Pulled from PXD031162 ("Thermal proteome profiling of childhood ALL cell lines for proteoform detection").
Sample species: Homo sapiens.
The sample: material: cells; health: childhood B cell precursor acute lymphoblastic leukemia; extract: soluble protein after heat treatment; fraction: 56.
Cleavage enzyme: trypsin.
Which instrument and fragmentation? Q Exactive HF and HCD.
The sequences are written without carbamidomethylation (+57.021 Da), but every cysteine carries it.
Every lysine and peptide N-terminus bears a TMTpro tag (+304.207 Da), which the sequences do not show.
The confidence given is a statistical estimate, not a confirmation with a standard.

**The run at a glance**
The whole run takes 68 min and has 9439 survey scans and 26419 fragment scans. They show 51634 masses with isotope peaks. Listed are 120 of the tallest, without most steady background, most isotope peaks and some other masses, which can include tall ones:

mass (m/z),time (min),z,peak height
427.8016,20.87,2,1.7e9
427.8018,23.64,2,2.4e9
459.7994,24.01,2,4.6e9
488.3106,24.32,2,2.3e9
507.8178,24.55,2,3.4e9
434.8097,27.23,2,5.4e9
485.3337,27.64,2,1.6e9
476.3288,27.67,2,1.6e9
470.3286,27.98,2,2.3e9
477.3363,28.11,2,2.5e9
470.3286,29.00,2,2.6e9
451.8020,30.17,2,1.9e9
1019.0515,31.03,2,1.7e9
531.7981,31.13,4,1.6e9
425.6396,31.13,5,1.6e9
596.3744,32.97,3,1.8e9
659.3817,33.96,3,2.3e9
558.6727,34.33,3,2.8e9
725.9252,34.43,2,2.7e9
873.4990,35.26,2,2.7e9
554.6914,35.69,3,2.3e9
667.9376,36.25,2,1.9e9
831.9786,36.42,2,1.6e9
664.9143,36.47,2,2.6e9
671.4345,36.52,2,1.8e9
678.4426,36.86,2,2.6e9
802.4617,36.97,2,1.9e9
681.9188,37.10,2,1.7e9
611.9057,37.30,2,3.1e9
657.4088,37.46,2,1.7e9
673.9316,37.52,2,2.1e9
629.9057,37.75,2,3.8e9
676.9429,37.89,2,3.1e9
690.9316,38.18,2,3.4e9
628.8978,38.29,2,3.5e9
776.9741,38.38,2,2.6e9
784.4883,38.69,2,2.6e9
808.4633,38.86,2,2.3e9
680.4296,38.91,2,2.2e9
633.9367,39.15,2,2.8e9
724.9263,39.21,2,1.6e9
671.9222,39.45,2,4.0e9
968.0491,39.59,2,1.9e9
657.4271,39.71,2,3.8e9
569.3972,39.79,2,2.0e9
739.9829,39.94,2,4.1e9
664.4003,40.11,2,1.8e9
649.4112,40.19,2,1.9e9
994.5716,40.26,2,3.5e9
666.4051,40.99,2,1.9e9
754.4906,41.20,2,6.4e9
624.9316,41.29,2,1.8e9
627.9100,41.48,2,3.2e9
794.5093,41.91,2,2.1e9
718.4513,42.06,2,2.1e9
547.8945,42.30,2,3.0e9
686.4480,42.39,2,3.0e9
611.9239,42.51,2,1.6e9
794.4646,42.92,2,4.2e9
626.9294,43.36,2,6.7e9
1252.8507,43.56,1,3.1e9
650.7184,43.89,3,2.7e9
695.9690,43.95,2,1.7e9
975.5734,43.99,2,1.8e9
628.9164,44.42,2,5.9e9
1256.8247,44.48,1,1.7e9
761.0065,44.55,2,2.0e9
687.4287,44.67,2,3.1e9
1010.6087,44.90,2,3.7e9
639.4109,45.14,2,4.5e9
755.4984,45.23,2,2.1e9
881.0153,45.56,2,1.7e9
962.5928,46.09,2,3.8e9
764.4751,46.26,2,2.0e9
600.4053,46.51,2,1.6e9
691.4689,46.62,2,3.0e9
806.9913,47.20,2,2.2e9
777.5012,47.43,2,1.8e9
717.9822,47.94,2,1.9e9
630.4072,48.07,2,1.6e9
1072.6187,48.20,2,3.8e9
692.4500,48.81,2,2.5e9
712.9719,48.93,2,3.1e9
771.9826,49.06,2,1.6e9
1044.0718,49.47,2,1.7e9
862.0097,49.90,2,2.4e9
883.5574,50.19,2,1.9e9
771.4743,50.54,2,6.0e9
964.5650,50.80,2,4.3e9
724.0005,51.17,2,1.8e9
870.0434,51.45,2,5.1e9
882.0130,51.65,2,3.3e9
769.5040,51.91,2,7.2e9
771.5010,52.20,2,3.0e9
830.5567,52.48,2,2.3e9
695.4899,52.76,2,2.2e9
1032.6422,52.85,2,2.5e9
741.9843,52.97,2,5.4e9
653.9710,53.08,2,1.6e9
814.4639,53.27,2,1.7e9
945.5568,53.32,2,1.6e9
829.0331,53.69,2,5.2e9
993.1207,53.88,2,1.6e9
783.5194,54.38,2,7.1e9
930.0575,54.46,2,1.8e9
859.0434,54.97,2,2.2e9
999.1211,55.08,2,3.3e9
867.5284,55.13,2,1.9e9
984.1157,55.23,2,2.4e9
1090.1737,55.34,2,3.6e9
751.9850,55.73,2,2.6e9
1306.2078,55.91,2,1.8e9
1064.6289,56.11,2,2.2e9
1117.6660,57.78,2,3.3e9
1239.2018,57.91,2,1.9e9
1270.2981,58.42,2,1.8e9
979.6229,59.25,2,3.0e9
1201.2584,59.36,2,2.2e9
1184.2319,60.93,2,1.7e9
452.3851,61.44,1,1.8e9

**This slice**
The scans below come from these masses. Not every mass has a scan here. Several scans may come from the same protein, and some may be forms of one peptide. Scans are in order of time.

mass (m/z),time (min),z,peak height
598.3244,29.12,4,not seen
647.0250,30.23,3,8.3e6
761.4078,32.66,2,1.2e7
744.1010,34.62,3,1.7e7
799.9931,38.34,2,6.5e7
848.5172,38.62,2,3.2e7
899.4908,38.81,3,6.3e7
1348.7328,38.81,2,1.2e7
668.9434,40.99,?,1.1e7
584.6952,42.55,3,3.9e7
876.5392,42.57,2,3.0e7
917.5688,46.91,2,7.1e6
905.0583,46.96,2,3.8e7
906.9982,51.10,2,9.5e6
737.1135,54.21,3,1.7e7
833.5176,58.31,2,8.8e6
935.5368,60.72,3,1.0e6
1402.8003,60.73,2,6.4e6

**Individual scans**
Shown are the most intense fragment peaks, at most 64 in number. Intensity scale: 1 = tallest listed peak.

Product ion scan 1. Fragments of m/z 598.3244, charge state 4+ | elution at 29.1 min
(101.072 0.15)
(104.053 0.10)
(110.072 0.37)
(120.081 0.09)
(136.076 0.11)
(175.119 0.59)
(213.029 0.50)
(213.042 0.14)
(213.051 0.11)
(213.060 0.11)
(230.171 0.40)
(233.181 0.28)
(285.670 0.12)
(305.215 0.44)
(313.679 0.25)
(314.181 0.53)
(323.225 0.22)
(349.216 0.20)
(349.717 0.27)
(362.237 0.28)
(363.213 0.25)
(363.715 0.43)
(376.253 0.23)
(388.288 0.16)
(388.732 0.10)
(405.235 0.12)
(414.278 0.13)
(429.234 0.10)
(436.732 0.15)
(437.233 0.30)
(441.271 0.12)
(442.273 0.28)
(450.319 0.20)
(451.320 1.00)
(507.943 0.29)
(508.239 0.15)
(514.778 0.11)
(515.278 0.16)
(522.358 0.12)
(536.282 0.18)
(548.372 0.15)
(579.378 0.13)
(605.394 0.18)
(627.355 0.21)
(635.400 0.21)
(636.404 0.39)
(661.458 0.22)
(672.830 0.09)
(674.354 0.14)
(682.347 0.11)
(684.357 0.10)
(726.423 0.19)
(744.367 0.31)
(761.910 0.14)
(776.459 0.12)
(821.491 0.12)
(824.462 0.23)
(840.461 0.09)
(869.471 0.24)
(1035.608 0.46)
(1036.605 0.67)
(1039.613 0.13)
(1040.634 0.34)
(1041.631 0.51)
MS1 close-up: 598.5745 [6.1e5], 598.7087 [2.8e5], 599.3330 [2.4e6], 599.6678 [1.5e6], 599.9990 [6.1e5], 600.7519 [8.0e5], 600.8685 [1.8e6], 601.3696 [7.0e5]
Hits: no reliable match

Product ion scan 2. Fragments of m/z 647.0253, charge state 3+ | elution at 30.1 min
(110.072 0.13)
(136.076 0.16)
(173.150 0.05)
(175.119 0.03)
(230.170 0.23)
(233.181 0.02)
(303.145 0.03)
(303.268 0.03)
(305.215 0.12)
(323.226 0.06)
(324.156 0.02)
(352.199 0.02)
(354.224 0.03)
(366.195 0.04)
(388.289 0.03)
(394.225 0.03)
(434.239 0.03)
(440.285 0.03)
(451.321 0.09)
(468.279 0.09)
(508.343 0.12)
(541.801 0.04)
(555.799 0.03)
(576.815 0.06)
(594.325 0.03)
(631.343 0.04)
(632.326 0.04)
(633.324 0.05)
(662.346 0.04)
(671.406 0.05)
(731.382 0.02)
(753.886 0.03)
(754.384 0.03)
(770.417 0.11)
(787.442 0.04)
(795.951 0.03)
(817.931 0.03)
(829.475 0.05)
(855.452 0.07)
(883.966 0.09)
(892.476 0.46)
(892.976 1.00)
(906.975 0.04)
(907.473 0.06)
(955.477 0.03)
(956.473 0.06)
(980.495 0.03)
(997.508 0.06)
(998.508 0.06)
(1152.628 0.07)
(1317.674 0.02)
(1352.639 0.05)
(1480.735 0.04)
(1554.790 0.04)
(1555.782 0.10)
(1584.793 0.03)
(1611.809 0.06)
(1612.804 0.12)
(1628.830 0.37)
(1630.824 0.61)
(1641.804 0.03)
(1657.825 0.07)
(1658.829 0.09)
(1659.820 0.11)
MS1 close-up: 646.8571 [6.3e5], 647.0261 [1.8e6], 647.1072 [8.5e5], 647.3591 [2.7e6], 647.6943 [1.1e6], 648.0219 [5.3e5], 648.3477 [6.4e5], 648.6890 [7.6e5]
Hits:
1. YYRPPEGTYGK (99%)
Fragment matches: y1 451.321, y2 508.343, y3 671.406, y5 829.475, y8 1152.628, y8^2+ 576.815, b1 468.279, b2 631.343, b3 787.442, b3^2+ 394.225, b6^2+ 555.799, b3-NH3 770.417, b4-NH3^2+ 434.239, a1 440.285, Imm-Y 136.076, intact tag 305.215

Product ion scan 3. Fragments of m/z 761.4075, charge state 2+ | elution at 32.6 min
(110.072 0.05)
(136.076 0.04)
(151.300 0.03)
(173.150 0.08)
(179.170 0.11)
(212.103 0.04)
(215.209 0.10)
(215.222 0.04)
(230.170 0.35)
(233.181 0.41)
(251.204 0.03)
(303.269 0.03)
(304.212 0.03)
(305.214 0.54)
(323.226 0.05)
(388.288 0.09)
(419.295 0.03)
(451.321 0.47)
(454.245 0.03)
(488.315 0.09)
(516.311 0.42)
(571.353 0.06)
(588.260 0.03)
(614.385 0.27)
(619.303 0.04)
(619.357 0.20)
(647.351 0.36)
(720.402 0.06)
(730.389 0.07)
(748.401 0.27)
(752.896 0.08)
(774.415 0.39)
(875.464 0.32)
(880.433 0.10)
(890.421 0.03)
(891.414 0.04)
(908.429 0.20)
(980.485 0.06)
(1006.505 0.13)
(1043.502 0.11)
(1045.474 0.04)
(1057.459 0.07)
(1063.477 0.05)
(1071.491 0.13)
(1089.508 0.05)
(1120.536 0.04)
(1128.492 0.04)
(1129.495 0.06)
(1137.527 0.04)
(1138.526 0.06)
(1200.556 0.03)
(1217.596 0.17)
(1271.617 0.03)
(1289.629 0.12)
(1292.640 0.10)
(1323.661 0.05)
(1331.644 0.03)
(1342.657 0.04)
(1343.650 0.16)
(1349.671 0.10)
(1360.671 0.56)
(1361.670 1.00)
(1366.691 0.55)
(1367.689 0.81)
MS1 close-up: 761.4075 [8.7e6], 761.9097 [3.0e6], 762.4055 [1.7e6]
Hits:
1. PNMTCYK (99%)
Fragment matches: y1 451.321, y2 614.385, y3 774.415, y4 875.464, y5 1006.505, b2 516.311, b3 647.351, b4 748.401, b5 908.429, b6 1071.491, b4-H2O 730.389, b5-H2O 890.421, a2 488.315, a3 619.357, a4 720.402, a5 880.433, a6 1043.502, p-NH3^2+ 752.896, Imm-Y 136.076, intact tag 305.214

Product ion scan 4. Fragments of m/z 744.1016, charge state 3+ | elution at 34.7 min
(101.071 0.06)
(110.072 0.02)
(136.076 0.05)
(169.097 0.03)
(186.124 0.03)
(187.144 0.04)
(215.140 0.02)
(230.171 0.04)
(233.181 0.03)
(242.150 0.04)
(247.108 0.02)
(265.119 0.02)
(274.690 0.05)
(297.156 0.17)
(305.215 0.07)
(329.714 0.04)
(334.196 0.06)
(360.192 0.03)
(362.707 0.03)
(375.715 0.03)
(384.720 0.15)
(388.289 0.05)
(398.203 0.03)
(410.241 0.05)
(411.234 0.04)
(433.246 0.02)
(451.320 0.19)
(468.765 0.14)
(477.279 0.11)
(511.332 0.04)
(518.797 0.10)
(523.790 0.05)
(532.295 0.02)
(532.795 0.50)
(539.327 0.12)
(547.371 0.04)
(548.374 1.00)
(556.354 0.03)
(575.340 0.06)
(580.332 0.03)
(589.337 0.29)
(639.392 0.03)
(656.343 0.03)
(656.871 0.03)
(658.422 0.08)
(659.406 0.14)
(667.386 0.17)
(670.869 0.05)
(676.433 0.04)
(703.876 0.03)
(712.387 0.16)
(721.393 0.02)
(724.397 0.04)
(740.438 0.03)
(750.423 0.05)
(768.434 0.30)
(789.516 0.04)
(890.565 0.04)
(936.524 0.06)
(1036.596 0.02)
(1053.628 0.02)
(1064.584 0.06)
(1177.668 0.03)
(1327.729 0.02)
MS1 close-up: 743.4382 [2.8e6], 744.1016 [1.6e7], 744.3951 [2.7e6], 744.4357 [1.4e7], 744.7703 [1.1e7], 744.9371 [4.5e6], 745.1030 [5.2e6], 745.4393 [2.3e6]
Hits:
1. PHQTPAQLYTLQPK (99%)
Fragment matches: y1 451.320, y2 548.374, y2^2+ 274.690, y3 676.433, y4 789.516, y5 890.565, y6 1053.628, b2 539.327, b3 667.386, b3^2+ 334.196, b4 768.434, b4^2+ 384.720, b5^2+ 433.246, b6 936.524, b6^2+ 468.765, b7 1064.584, b7^2+ 532.795, b8 1177.668, b8^2+ 589.337, b9^2+ 670.869, b10^2+ 721.393, y3-H2O 658.422, y3-NH3 659.406, y6-NH3 1036.596, b4-H2O 750.423, b4-H2O^2+ 375.715, b7-H2O^2+ 523.790, b8-H2O^2+ 580.332, b10-H2O^2+ 712.387, a2 511.332, a3 639.392, a4 740.438, int(PA) 169.097, int(TL-CO) 187.144, int(TL) 215.140, int(QL) 242.150, int(YT-H2O) 247.108, int(YT) 265.119, int(PAQ) 297.156, int(QTPA) 398.203, int(PAQL) 410.241, Imm-Q 101.071, Imm-H 110.072, Imm-Y 136.076, intact tag 305.215

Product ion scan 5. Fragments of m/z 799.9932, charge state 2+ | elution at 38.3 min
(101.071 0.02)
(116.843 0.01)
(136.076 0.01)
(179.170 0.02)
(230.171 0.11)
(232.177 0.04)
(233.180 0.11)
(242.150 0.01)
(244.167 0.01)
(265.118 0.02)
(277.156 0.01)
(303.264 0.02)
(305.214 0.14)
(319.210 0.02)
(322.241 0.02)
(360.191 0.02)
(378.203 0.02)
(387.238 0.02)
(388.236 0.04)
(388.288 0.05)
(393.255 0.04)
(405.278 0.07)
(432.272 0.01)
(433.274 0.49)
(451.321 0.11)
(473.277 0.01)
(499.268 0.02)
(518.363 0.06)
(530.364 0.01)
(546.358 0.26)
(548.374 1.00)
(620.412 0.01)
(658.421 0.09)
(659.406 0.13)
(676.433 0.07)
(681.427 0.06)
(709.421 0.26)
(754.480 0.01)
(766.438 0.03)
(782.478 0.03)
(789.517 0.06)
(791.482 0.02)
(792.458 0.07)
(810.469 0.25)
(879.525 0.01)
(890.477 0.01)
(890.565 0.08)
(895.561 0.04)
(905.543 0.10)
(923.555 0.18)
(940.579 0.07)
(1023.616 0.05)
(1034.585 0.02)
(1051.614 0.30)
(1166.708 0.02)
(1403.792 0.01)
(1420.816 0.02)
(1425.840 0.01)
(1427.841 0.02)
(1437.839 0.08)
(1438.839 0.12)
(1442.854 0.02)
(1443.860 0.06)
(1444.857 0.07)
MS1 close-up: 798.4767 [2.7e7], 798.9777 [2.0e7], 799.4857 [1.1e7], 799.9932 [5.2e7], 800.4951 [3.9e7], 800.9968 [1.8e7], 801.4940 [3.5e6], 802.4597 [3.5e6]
Against scan 4, the neutral mass is about 631.31 Da lighter. The peaks in common include scan 4's y1, y2, y3, y4 and y5. Shifted by that mass: that scan's b7 to 433.274 (b1 here), b8 to 546.358 (b2 here).
Hits:
1. QLYTLQPK (99%)
Fragment matches: y1 451.321, y2 548.374, y3 676.433, y4 789.517, y5 890.565, y7 1166.708, b1 433.274, b2 546.358, b3 709.421, b4 810.469, b5 923.555, b6 1051.614, y2-H2O 530.364, y3-H2O 658.421, y3-NH3 659.406, b4-H2O 792.458, b5-H2O 905.543, b6-NH3 1034.585, a1 405.278, a2 518.363, a3 681.427, a4 782.478, a5 895.561, a6 1023.616, p-NH3^2+ 791.482, int(LQ) 242.150, int(YT) 265.118, int(LY) 277.156, int(LYT-H2O) 360.191, int(LYT) 378.203, Imm-Q 101.071, Imm-Y 136.076, intact tag 305.214

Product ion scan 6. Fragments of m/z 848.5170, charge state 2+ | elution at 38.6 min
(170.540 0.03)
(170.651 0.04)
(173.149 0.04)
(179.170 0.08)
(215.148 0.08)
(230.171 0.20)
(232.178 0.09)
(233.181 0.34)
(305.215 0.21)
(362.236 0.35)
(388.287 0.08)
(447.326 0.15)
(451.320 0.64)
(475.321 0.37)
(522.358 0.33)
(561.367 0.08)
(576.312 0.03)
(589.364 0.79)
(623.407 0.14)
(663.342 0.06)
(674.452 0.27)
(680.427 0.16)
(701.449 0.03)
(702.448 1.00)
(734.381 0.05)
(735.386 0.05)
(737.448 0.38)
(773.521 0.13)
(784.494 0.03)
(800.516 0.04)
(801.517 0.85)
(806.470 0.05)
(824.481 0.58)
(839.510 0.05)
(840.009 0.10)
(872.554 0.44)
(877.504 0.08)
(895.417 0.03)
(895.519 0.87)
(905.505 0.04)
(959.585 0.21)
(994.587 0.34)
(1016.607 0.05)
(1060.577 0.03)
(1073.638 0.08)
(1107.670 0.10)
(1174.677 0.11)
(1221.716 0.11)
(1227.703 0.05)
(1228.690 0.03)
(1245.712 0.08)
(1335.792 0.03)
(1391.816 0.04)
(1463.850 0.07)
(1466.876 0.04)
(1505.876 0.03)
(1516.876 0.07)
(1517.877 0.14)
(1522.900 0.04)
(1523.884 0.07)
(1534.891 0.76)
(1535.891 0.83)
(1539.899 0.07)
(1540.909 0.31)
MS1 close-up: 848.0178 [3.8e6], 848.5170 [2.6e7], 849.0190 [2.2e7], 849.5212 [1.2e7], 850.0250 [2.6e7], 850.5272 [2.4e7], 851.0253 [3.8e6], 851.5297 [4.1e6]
Hits:
1. GLNLVASGGTAK (99%)
Fragment matches: y1 451.320, y2 522.358, y3 623.407, y4 680.427, y5 737.448, y6 824.481, y7 895.519, y8 994.587, y9 1107.670, y10 1221.716, b1 362.236, b2 475.321, b3 589.364, b4 702.448, b5 801.517, b6 872.554, b7 959.585, b8 1016.607, b9 1073.638, b10 1174.677, b11 1245.712, y6-H2O 806.470, y7-H2O 877.504, b5-NH3 784.494, b11-H2O 1227.703, b11-NH3 1228.690, a2 447.326, a3 561.367, a4 674.452, a5 773.521, p-H2O^2+ 839.510, p-NH3^2+ 840.009, intact tag 305.215

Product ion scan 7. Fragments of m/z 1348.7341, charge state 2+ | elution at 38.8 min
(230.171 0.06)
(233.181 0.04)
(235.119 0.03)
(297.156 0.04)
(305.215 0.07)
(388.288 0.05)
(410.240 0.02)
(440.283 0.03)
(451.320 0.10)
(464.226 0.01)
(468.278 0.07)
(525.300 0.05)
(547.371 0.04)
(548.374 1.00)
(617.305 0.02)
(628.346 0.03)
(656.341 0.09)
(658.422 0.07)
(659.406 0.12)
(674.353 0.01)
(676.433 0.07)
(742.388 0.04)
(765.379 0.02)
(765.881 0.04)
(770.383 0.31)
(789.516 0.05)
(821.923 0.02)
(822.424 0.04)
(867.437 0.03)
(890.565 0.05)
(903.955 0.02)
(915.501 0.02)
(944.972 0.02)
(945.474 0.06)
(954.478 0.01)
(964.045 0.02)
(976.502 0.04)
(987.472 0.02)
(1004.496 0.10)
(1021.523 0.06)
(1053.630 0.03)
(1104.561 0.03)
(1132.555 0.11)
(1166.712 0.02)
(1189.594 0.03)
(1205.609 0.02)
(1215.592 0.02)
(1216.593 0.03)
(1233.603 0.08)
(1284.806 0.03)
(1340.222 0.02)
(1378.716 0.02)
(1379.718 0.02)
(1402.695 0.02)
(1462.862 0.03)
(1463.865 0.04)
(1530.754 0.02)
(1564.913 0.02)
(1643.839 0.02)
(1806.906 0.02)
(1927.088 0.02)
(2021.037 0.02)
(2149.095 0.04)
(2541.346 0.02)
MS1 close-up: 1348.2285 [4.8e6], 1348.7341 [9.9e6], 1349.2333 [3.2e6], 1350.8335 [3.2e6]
Against scan 4, this peptide measures about 466.17 Da heavier. Recurring here: that scan's y1, y2, y3, y4, y5 and y6. Moved by the same mass, divided by the ion's charge: scan 4's b10^2+ to 954.478 (b14^2+ here).
Hits:
1. YGMNPHQTPAQ[Deamidated]LYTLQPK (90%)
Fragment matches: y1 451.320, y2 548.374, y3 676.433, y4 789.516, y5 890.565, y6 1053.630, y7 1166.712, y14^2+ 964.045, b1 468.278, b2 525.300, b3 656.341, b4 770.383, b5 867.437, b6 1004.496, b7 1132.555, b8 1233.603, b14^2+ 954.478, y3-H2O 658.422, y3-NH3 659.406, b6-NH3 987.472, b8-H2O 1215.592, a1 440.283, a3 628.346, a4 742.388, a6 976.502, a7 1104.561, a8 1205.609, p-NH3^2+ 1340.222, int(PH) 235.119, int(PHQT) 464.226, intact tag 305.215, b8-H2O M+1 1216.593

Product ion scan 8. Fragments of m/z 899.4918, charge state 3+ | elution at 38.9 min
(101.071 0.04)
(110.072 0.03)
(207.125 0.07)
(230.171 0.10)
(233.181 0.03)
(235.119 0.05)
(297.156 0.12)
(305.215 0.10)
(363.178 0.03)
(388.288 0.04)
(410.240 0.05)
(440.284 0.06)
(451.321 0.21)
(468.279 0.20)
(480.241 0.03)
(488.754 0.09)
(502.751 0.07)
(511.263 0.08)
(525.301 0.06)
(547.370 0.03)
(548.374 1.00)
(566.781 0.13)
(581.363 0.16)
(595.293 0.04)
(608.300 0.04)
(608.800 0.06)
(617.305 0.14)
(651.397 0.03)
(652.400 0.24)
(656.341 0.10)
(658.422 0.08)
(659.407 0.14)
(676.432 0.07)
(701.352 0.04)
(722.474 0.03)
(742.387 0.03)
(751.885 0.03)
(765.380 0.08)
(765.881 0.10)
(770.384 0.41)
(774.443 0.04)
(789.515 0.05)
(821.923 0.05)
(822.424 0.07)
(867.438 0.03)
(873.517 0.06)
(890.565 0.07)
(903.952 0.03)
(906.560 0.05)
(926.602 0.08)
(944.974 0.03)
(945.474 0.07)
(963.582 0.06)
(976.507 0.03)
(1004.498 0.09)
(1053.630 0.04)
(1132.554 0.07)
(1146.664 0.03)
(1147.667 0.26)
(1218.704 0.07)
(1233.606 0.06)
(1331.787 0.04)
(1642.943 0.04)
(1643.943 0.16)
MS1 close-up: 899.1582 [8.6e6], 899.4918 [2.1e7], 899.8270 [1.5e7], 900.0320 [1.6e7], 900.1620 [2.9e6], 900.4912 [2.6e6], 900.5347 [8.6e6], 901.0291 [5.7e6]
Hits:
1. YGMNPHQTPAQLYTLQPK at M+1 (99%)
Fragment matches: y1 451.321, y2 548.374, y3 676.432, y4 789.515, y5 890.565, y6 1053.630, b1 468.279, b2 525.301, b3 656.341, b4 770.384, b5 867.438, b6 1004.498, b6^2+ 502.751, b7 1132.554, b7^2+ 566.781, b8 1233.606, b8^2+ 617.305, b10^2+ 701.352, b11^2+ 765.380, b12^2+ 821.923, y3-H2O 658.422, y3-NH3 659.407, b8-H2O^2+ 608.300, b14-H2O^2+ 944.974, a1 440.284, a4 742.387, a6 976.507, int(PH-CO) 207.125, int(PH) 235.119, int(PAQ) 297.156, int(PHQ) 363.178, int(PAQL) 410.240, Imm-Q 101.071, Imm-H 110.072, intact tag 305.215, b8-H2O^2+ M+1 608.800, b11^2+ M+1 765.881, b12^2+ M+1 822.424, b14-H2O^2+ M+1 945.474

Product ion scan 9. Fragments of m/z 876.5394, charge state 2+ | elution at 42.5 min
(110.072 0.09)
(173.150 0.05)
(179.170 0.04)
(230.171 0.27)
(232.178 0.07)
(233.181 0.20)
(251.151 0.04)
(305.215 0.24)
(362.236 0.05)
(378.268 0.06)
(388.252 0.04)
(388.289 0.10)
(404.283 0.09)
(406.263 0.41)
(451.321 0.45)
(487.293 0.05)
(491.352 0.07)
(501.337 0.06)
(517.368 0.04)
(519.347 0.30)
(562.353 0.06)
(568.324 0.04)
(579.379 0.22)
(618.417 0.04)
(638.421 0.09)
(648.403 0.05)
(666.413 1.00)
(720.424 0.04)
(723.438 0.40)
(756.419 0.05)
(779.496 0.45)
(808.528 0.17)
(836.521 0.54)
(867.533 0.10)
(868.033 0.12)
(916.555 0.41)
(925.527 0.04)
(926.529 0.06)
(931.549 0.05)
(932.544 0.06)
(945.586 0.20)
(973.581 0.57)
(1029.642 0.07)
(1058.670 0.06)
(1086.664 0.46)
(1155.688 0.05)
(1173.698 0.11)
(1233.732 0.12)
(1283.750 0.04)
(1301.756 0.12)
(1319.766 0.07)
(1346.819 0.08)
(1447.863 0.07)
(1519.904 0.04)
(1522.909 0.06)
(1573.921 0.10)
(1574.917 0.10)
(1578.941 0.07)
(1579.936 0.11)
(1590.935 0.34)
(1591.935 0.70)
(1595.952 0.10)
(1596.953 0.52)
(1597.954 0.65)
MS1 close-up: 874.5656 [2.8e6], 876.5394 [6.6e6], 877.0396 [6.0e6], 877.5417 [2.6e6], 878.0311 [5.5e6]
Hits:
1. TLFGLHLSQK (99%)
Fragment matches: y1 451.321, y2 579.379, y4 779.496, y5 916.555, y6 1029.642, y8 1233.732, y9 1346.819, b1 406.263, b2 519.347, b3 666.413, b4 723.438, b5 836.521, b6 973.581, b6^2+ 487.293, b7 1086.664, b8 1173.698, b9 1301.756, y2-NH3 562.353, b2-H2O 501.337, b3-H2O 648.403, b8-H2O 1155.688, b9-H2O 1283.750, a1 378.268, a2 491.352, a3 638.421, a5 808.528, a6 945.586, a7 1058.670, p-H2O^2+ 867.533, p-NH3^2+ 868.033, int(LH) 251.151, Imm-H 110.072, intact tag 305.215

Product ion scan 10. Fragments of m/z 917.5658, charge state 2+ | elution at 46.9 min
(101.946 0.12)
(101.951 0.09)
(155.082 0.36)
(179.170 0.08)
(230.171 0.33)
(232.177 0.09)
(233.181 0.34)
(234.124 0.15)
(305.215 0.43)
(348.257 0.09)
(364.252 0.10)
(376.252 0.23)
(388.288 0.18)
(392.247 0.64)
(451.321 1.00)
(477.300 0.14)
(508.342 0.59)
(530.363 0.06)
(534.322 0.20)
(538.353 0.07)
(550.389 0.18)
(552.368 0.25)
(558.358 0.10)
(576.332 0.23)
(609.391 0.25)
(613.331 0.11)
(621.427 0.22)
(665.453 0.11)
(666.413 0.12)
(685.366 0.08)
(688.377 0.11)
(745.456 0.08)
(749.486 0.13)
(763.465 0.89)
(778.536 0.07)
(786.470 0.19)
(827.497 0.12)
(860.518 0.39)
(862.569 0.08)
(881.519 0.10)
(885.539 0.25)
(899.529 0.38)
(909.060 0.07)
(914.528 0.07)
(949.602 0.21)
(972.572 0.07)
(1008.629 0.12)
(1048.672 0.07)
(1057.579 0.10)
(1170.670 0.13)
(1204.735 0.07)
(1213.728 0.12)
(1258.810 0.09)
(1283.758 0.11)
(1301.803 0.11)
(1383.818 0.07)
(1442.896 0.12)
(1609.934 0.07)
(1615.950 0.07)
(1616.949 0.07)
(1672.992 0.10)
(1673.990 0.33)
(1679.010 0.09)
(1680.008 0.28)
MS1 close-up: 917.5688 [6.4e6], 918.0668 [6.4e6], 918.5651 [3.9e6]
Hits:
1. SPSPLVSLQAVK (90%)
Fragment matches: y1 451.321, y2 550.389, y3 621.427, y4 749.486, y5 862.569, y6 949.602, y7 1048.672, y9 1258.810, y11 1442.896, b1 392.247, b3 576.332, b5 786.470, b6 885.539, b7 972.572, b11 1383.818, a1 364.252, p-NH3^2+ 909.060, intact tag 305.215

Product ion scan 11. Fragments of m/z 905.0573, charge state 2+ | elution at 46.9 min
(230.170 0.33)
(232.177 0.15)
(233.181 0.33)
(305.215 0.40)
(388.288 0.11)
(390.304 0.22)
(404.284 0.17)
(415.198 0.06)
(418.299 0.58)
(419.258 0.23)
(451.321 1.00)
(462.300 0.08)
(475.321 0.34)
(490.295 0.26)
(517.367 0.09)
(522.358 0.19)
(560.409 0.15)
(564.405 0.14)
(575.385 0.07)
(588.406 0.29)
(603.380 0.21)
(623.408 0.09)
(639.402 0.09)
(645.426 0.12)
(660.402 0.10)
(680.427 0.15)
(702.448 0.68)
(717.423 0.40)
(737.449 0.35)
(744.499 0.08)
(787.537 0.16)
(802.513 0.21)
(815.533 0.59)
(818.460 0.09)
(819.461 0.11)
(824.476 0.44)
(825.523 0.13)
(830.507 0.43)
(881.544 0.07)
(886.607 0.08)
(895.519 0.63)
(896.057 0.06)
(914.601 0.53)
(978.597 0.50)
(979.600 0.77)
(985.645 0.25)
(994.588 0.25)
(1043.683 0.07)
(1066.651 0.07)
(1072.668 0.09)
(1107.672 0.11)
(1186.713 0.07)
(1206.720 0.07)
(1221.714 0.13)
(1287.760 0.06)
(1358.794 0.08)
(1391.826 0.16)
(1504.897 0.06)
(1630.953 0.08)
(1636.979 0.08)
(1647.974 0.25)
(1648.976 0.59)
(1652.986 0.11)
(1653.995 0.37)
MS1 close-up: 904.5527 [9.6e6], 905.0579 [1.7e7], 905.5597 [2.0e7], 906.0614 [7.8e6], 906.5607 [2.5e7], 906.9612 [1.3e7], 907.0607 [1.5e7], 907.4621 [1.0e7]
Compared with scan 6, the neutral mass is about 113.08 Da heavier. Recurring here: scan 6's y3, y4, y5, y6, y7, y8, y9 and y10. Moved by the same mass: that scan's b1 to 475.321 (b2 here), b2 to 588.406 (b3 here), b3 to 702.448 (b4 here), b4 to 815.533 (b5 here), b5 to 914.601 (b6 here).
Hits:
1. LGLNLVASGGTAK (99%)
Fragment matches: y1 451.321, y2 522.358, y3 623.408, y4 680.427, y5 737.449, y6 824.476, y7 895.519, y8 994.588, y9 1107.672, y10 1221.714, y12 1391.826, b1 418.299, b2 475.321, b3 588.406, b4 702.448, b5 815.533, b6 914.601, b7 985.645, b8 1072.668, b10 1186.713, b11 1287.760, b12 1358.794, a1 390.304, a3 560.409, a5 787.537, a6 886.607, p-H2O^2+ 896.057, intact tag 305.215

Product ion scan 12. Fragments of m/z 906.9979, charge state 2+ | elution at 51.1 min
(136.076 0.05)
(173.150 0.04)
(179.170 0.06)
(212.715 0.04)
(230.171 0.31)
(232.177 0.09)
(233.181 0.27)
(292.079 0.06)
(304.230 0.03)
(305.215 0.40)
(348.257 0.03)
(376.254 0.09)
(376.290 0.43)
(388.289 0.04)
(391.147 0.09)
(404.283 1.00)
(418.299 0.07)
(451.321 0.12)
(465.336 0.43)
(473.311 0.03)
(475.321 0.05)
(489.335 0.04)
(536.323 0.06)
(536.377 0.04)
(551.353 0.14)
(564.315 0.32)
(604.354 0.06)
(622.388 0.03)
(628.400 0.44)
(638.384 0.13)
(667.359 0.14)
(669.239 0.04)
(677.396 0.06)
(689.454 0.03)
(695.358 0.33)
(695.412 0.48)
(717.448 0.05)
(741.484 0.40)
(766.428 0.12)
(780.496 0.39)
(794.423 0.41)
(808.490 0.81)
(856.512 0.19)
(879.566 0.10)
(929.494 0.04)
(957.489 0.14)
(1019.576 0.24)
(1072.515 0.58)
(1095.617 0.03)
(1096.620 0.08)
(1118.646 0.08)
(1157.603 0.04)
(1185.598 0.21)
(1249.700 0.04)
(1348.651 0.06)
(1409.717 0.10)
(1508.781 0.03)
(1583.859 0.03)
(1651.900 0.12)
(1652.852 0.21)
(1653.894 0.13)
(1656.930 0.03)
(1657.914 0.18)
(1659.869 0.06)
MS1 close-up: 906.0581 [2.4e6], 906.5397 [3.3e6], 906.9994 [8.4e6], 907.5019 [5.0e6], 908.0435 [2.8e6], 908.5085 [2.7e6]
Hits: no reliable match

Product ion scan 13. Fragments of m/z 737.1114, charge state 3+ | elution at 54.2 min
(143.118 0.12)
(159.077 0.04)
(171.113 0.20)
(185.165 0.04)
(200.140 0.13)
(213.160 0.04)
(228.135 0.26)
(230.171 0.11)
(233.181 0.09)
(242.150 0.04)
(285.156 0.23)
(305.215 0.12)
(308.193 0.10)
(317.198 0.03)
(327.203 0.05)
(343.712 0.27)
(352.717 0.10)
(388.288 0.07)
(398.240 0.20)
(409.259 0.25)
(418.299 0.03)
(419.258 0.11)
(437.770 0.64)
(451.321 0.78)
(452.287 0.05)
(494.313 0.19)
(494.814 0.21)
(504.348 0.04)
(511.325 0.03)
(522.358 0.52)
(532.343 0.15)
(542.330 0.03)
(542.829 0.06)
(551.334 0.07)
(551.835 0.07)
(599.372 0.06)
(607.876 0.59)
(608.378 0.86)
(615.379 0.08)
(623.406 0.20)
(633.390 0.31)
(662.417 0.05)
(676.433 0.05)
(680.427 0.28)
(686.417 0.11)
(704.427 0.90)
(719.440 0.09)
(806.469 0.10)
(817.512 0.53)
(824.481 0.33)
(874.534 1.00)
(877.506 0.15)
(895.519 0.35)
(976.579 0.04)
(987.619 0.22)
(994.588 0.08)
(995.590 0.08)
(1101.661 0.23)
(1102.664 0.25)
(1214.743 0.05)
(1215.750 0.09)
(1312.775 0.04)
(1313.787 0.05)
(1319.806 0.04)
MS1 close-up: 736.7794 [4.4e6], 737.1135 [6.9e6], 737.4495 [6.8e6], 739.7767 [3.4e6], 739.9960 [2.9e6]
Hits:
1. NLTALGLNLVASGGTAK at M+1 (90%)
Fragment matches: y1 451.321, y2 522.358, y3 623.406, y4 680.427, y6 824.481, y7 895.519, y8 994.588, b1 419.258, b2 532.343, b3 633.390, b4 704.427, b5 817.512, b6 874.534, b7 987.619, b8 1101.661, b9 1214.743, y4-H2O 662.417, y5-H2O 719.440, y6-H2O 806.469, y7-H2O 877.506, y8-H2O 976.579, b3-H2O 615.379, b4-H2O 686.417, a2 504.348, a4 676.433, int(LG-CO) 143.118, int(AS) 159.077, int(LG) 171.113, int(LV-CO) 185.165, int(LN-CO) 200.140, int(LV) 213.160, int(LN) 228.135, int(ALG) 242.150, int(GLN) 285.156, int(NLV) 327.203, int(LGLN) 398.240, intact tag 305.215, y8 M+1 995.590, b8 M+1 1102.664, b9 M+1 1215.750

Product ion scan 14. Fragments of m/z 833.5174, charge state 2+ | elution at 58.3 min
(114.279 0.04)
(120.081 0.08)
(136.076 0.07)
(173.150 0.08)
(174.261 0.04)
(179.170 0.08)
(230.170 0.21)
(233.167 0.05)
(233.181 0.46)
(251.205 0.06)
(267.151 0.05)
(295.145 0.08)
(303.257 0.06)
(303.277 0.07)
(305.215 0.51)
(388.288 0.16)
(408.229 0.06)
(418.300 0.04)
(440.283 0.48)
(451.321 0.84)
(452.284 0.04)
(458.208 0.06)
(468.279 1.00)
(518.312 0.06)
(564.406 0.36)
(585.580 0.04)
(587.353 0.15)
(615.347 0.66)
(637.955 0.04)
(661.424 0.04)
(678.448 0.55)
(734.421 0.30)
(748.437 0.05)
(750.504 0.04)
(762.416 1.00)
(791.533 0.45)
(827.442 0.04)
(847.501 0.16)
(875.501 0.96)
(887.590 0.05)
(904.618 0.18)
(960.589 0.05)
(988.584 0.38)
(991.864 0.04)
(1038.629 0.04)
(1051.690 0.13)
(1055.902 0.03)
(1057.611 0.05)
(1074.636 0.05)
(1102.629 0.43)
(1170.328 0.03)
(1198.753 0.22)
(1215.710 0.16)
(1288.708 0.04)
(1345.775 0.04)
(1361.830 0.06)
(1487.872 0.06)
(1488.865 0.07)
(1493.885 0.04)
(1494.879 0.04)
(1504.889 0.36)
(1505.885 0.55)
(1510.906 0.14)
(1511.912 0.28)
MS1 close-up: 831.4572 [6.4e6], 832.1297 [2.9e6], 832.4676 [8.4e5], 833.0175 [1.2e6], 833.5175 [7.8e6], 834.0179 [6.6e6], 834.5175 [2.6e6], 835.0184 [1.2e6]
Hits:
1. YFFLLNLK (99%)
Fragment matches: y1 451.321, y2 564.406, y3 678.448, y4 791.533, y5 904.618, y6 1051.690, y7 1198.753, b1 468.279, b2 615.347, b3 762.416, b4 875.501, b5 988.584, b6 1102.629, b7 1215.710, y3-NH3 661.424, y5-NH3 887.590, a1 440.283, a2 587.353, a3 734.421, a4 847.501, a5 960.589, a6 1074.636, int(FF-CO) 267.151, int(FF) 295.145, int(FFL) 408.229, Imm-F 120.081, Imm-Y 136.076, intact tag 305.215

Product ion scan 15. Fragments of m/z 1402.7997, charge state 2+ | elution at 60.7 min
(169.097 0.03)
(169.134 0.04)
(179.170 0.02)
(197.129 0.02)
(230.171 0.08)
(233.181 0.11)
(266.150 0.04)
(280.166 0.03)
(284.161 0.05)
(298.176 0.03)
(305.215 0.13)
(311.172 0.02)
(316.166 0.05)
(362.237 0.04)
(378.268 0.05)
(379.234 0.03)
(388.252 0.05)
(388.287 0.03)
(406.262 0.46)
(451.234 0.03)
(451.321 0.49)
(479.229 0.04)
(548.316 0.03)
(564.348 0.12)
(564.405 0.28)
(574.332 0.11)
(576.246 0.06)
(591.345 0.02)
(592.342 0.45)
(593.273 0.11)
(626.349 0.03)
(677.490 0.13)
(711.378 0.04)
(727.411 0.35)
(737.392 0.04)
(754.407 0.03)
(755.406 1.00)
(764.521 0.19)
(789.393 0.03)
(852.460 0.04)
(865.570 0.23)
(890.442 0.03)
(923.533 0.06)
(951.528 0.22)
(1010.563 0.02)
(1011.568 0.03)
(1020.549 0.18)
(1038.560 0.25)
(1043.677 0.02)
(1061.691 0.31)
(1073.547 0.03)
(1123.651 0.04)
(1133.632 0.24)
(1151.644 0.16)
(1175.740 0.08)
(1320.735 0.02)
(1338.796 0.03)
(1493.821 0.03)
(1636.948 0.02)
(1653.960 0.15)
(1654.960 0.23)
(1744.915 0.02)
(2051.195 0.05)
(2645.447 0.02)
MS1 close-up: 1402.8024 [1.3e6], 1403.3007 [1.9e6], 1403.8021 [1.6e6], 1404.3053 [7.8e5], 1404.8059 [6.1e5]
Hits:
1. TWYPVSIPAFYNPVTSLLK (99%)
Fragment matches: y1 451.321, y2 564.405, y3 677.490, y4 764.521, y5 865.570, y7 1061.691, y8 1175.740, y9 1338.796, y12 1653.960, b1 406.262, b2 592.342, b3 755.406, b4 852.460, b5 951.528, b6 1038.560, b7 1151.644, y7-H2O 1043.677, b2-H2O 574.332, b3-H2O 737.392, b6-H2O 1020.549, b7-H2O 1133.632, a1 378.268, a2 564.348, a3 727.411, a5 923.533, a6 1010.563, a7 1123.651, int(PA) 169.097, int(PV-CO) 169.134, int(PV) 197.129, int(PVS-H2O) 266.150, int(SIP-H2O) 280.166, int(PVS) 284.161, int(SIP) 298.176, int(NPV) 311.172, int(PAF) 316.166, int(PAFY) 479.229, int(PAFYN) 593.273, intact tag 305.215, a6 M+1 1011.568, y12 M+1 1654.960

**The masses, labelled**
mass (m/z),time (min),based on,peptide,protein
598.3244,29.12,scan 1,no label,-
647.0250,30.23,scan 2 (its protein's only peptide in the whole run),YYRPPEGTYGK,INPP4B (rests on one peptide)
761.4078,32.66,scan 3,PNMTCYK,ALDH6A1
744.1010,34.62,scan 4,PHQTPAQLYTLQPK,ATIC
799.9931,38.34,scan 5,QLYTLQPK,ATIC
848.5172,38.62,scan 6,GLNLVASGGTAK,ATIC
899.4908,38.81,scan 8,YGMNPHQTPAQLYTLQPK at M+1,ATIC
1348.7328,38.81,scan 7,YGMNPHQTPAQ[Deamidated]LYTLQPK,ATIC
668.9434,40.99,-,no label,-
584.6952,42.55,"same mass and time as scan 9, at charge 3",TLFGLHLSQK,ATIC
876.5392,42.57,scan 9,TLFGLHLSQK,ATIC
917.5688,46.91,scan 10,SPSPLVSLQAVK,HPS5
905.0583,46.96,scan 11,LGLNLVASGGTAK,ATIC
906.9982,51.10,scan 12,no label,-
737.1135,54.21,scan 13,NLTALGLNLVASGGTAK at M+1,ATIC
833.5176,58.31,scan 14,YFFLLNLK,HPS5
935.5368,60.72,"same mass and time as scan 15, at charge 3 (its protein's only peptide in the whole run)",TWYPVSIPAFYNPVTSLLK,BMS1 (rests on one peptide)
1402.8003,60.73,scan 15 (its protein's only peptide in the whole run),TWYPVSIPAFYNPVTSLLK,BMS1 (rests on one peptide)

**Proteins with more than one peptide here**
- Scans 4, 5, 6, 7, 8, 9, 11 and 13: 7 peptides of Bifunctional purine biosynthesis protein ATIC (ATIC, P31939). These scans cover residues 23-39, 208-225 and 380-389 of its 592 residues.
- Scans 10 and 14: 2 peptides of BLOC-2 complex member HPS5 (HPS5, Q9UPZ3). These scans cover residues 532-543 and 781-788 of its 1129 residues.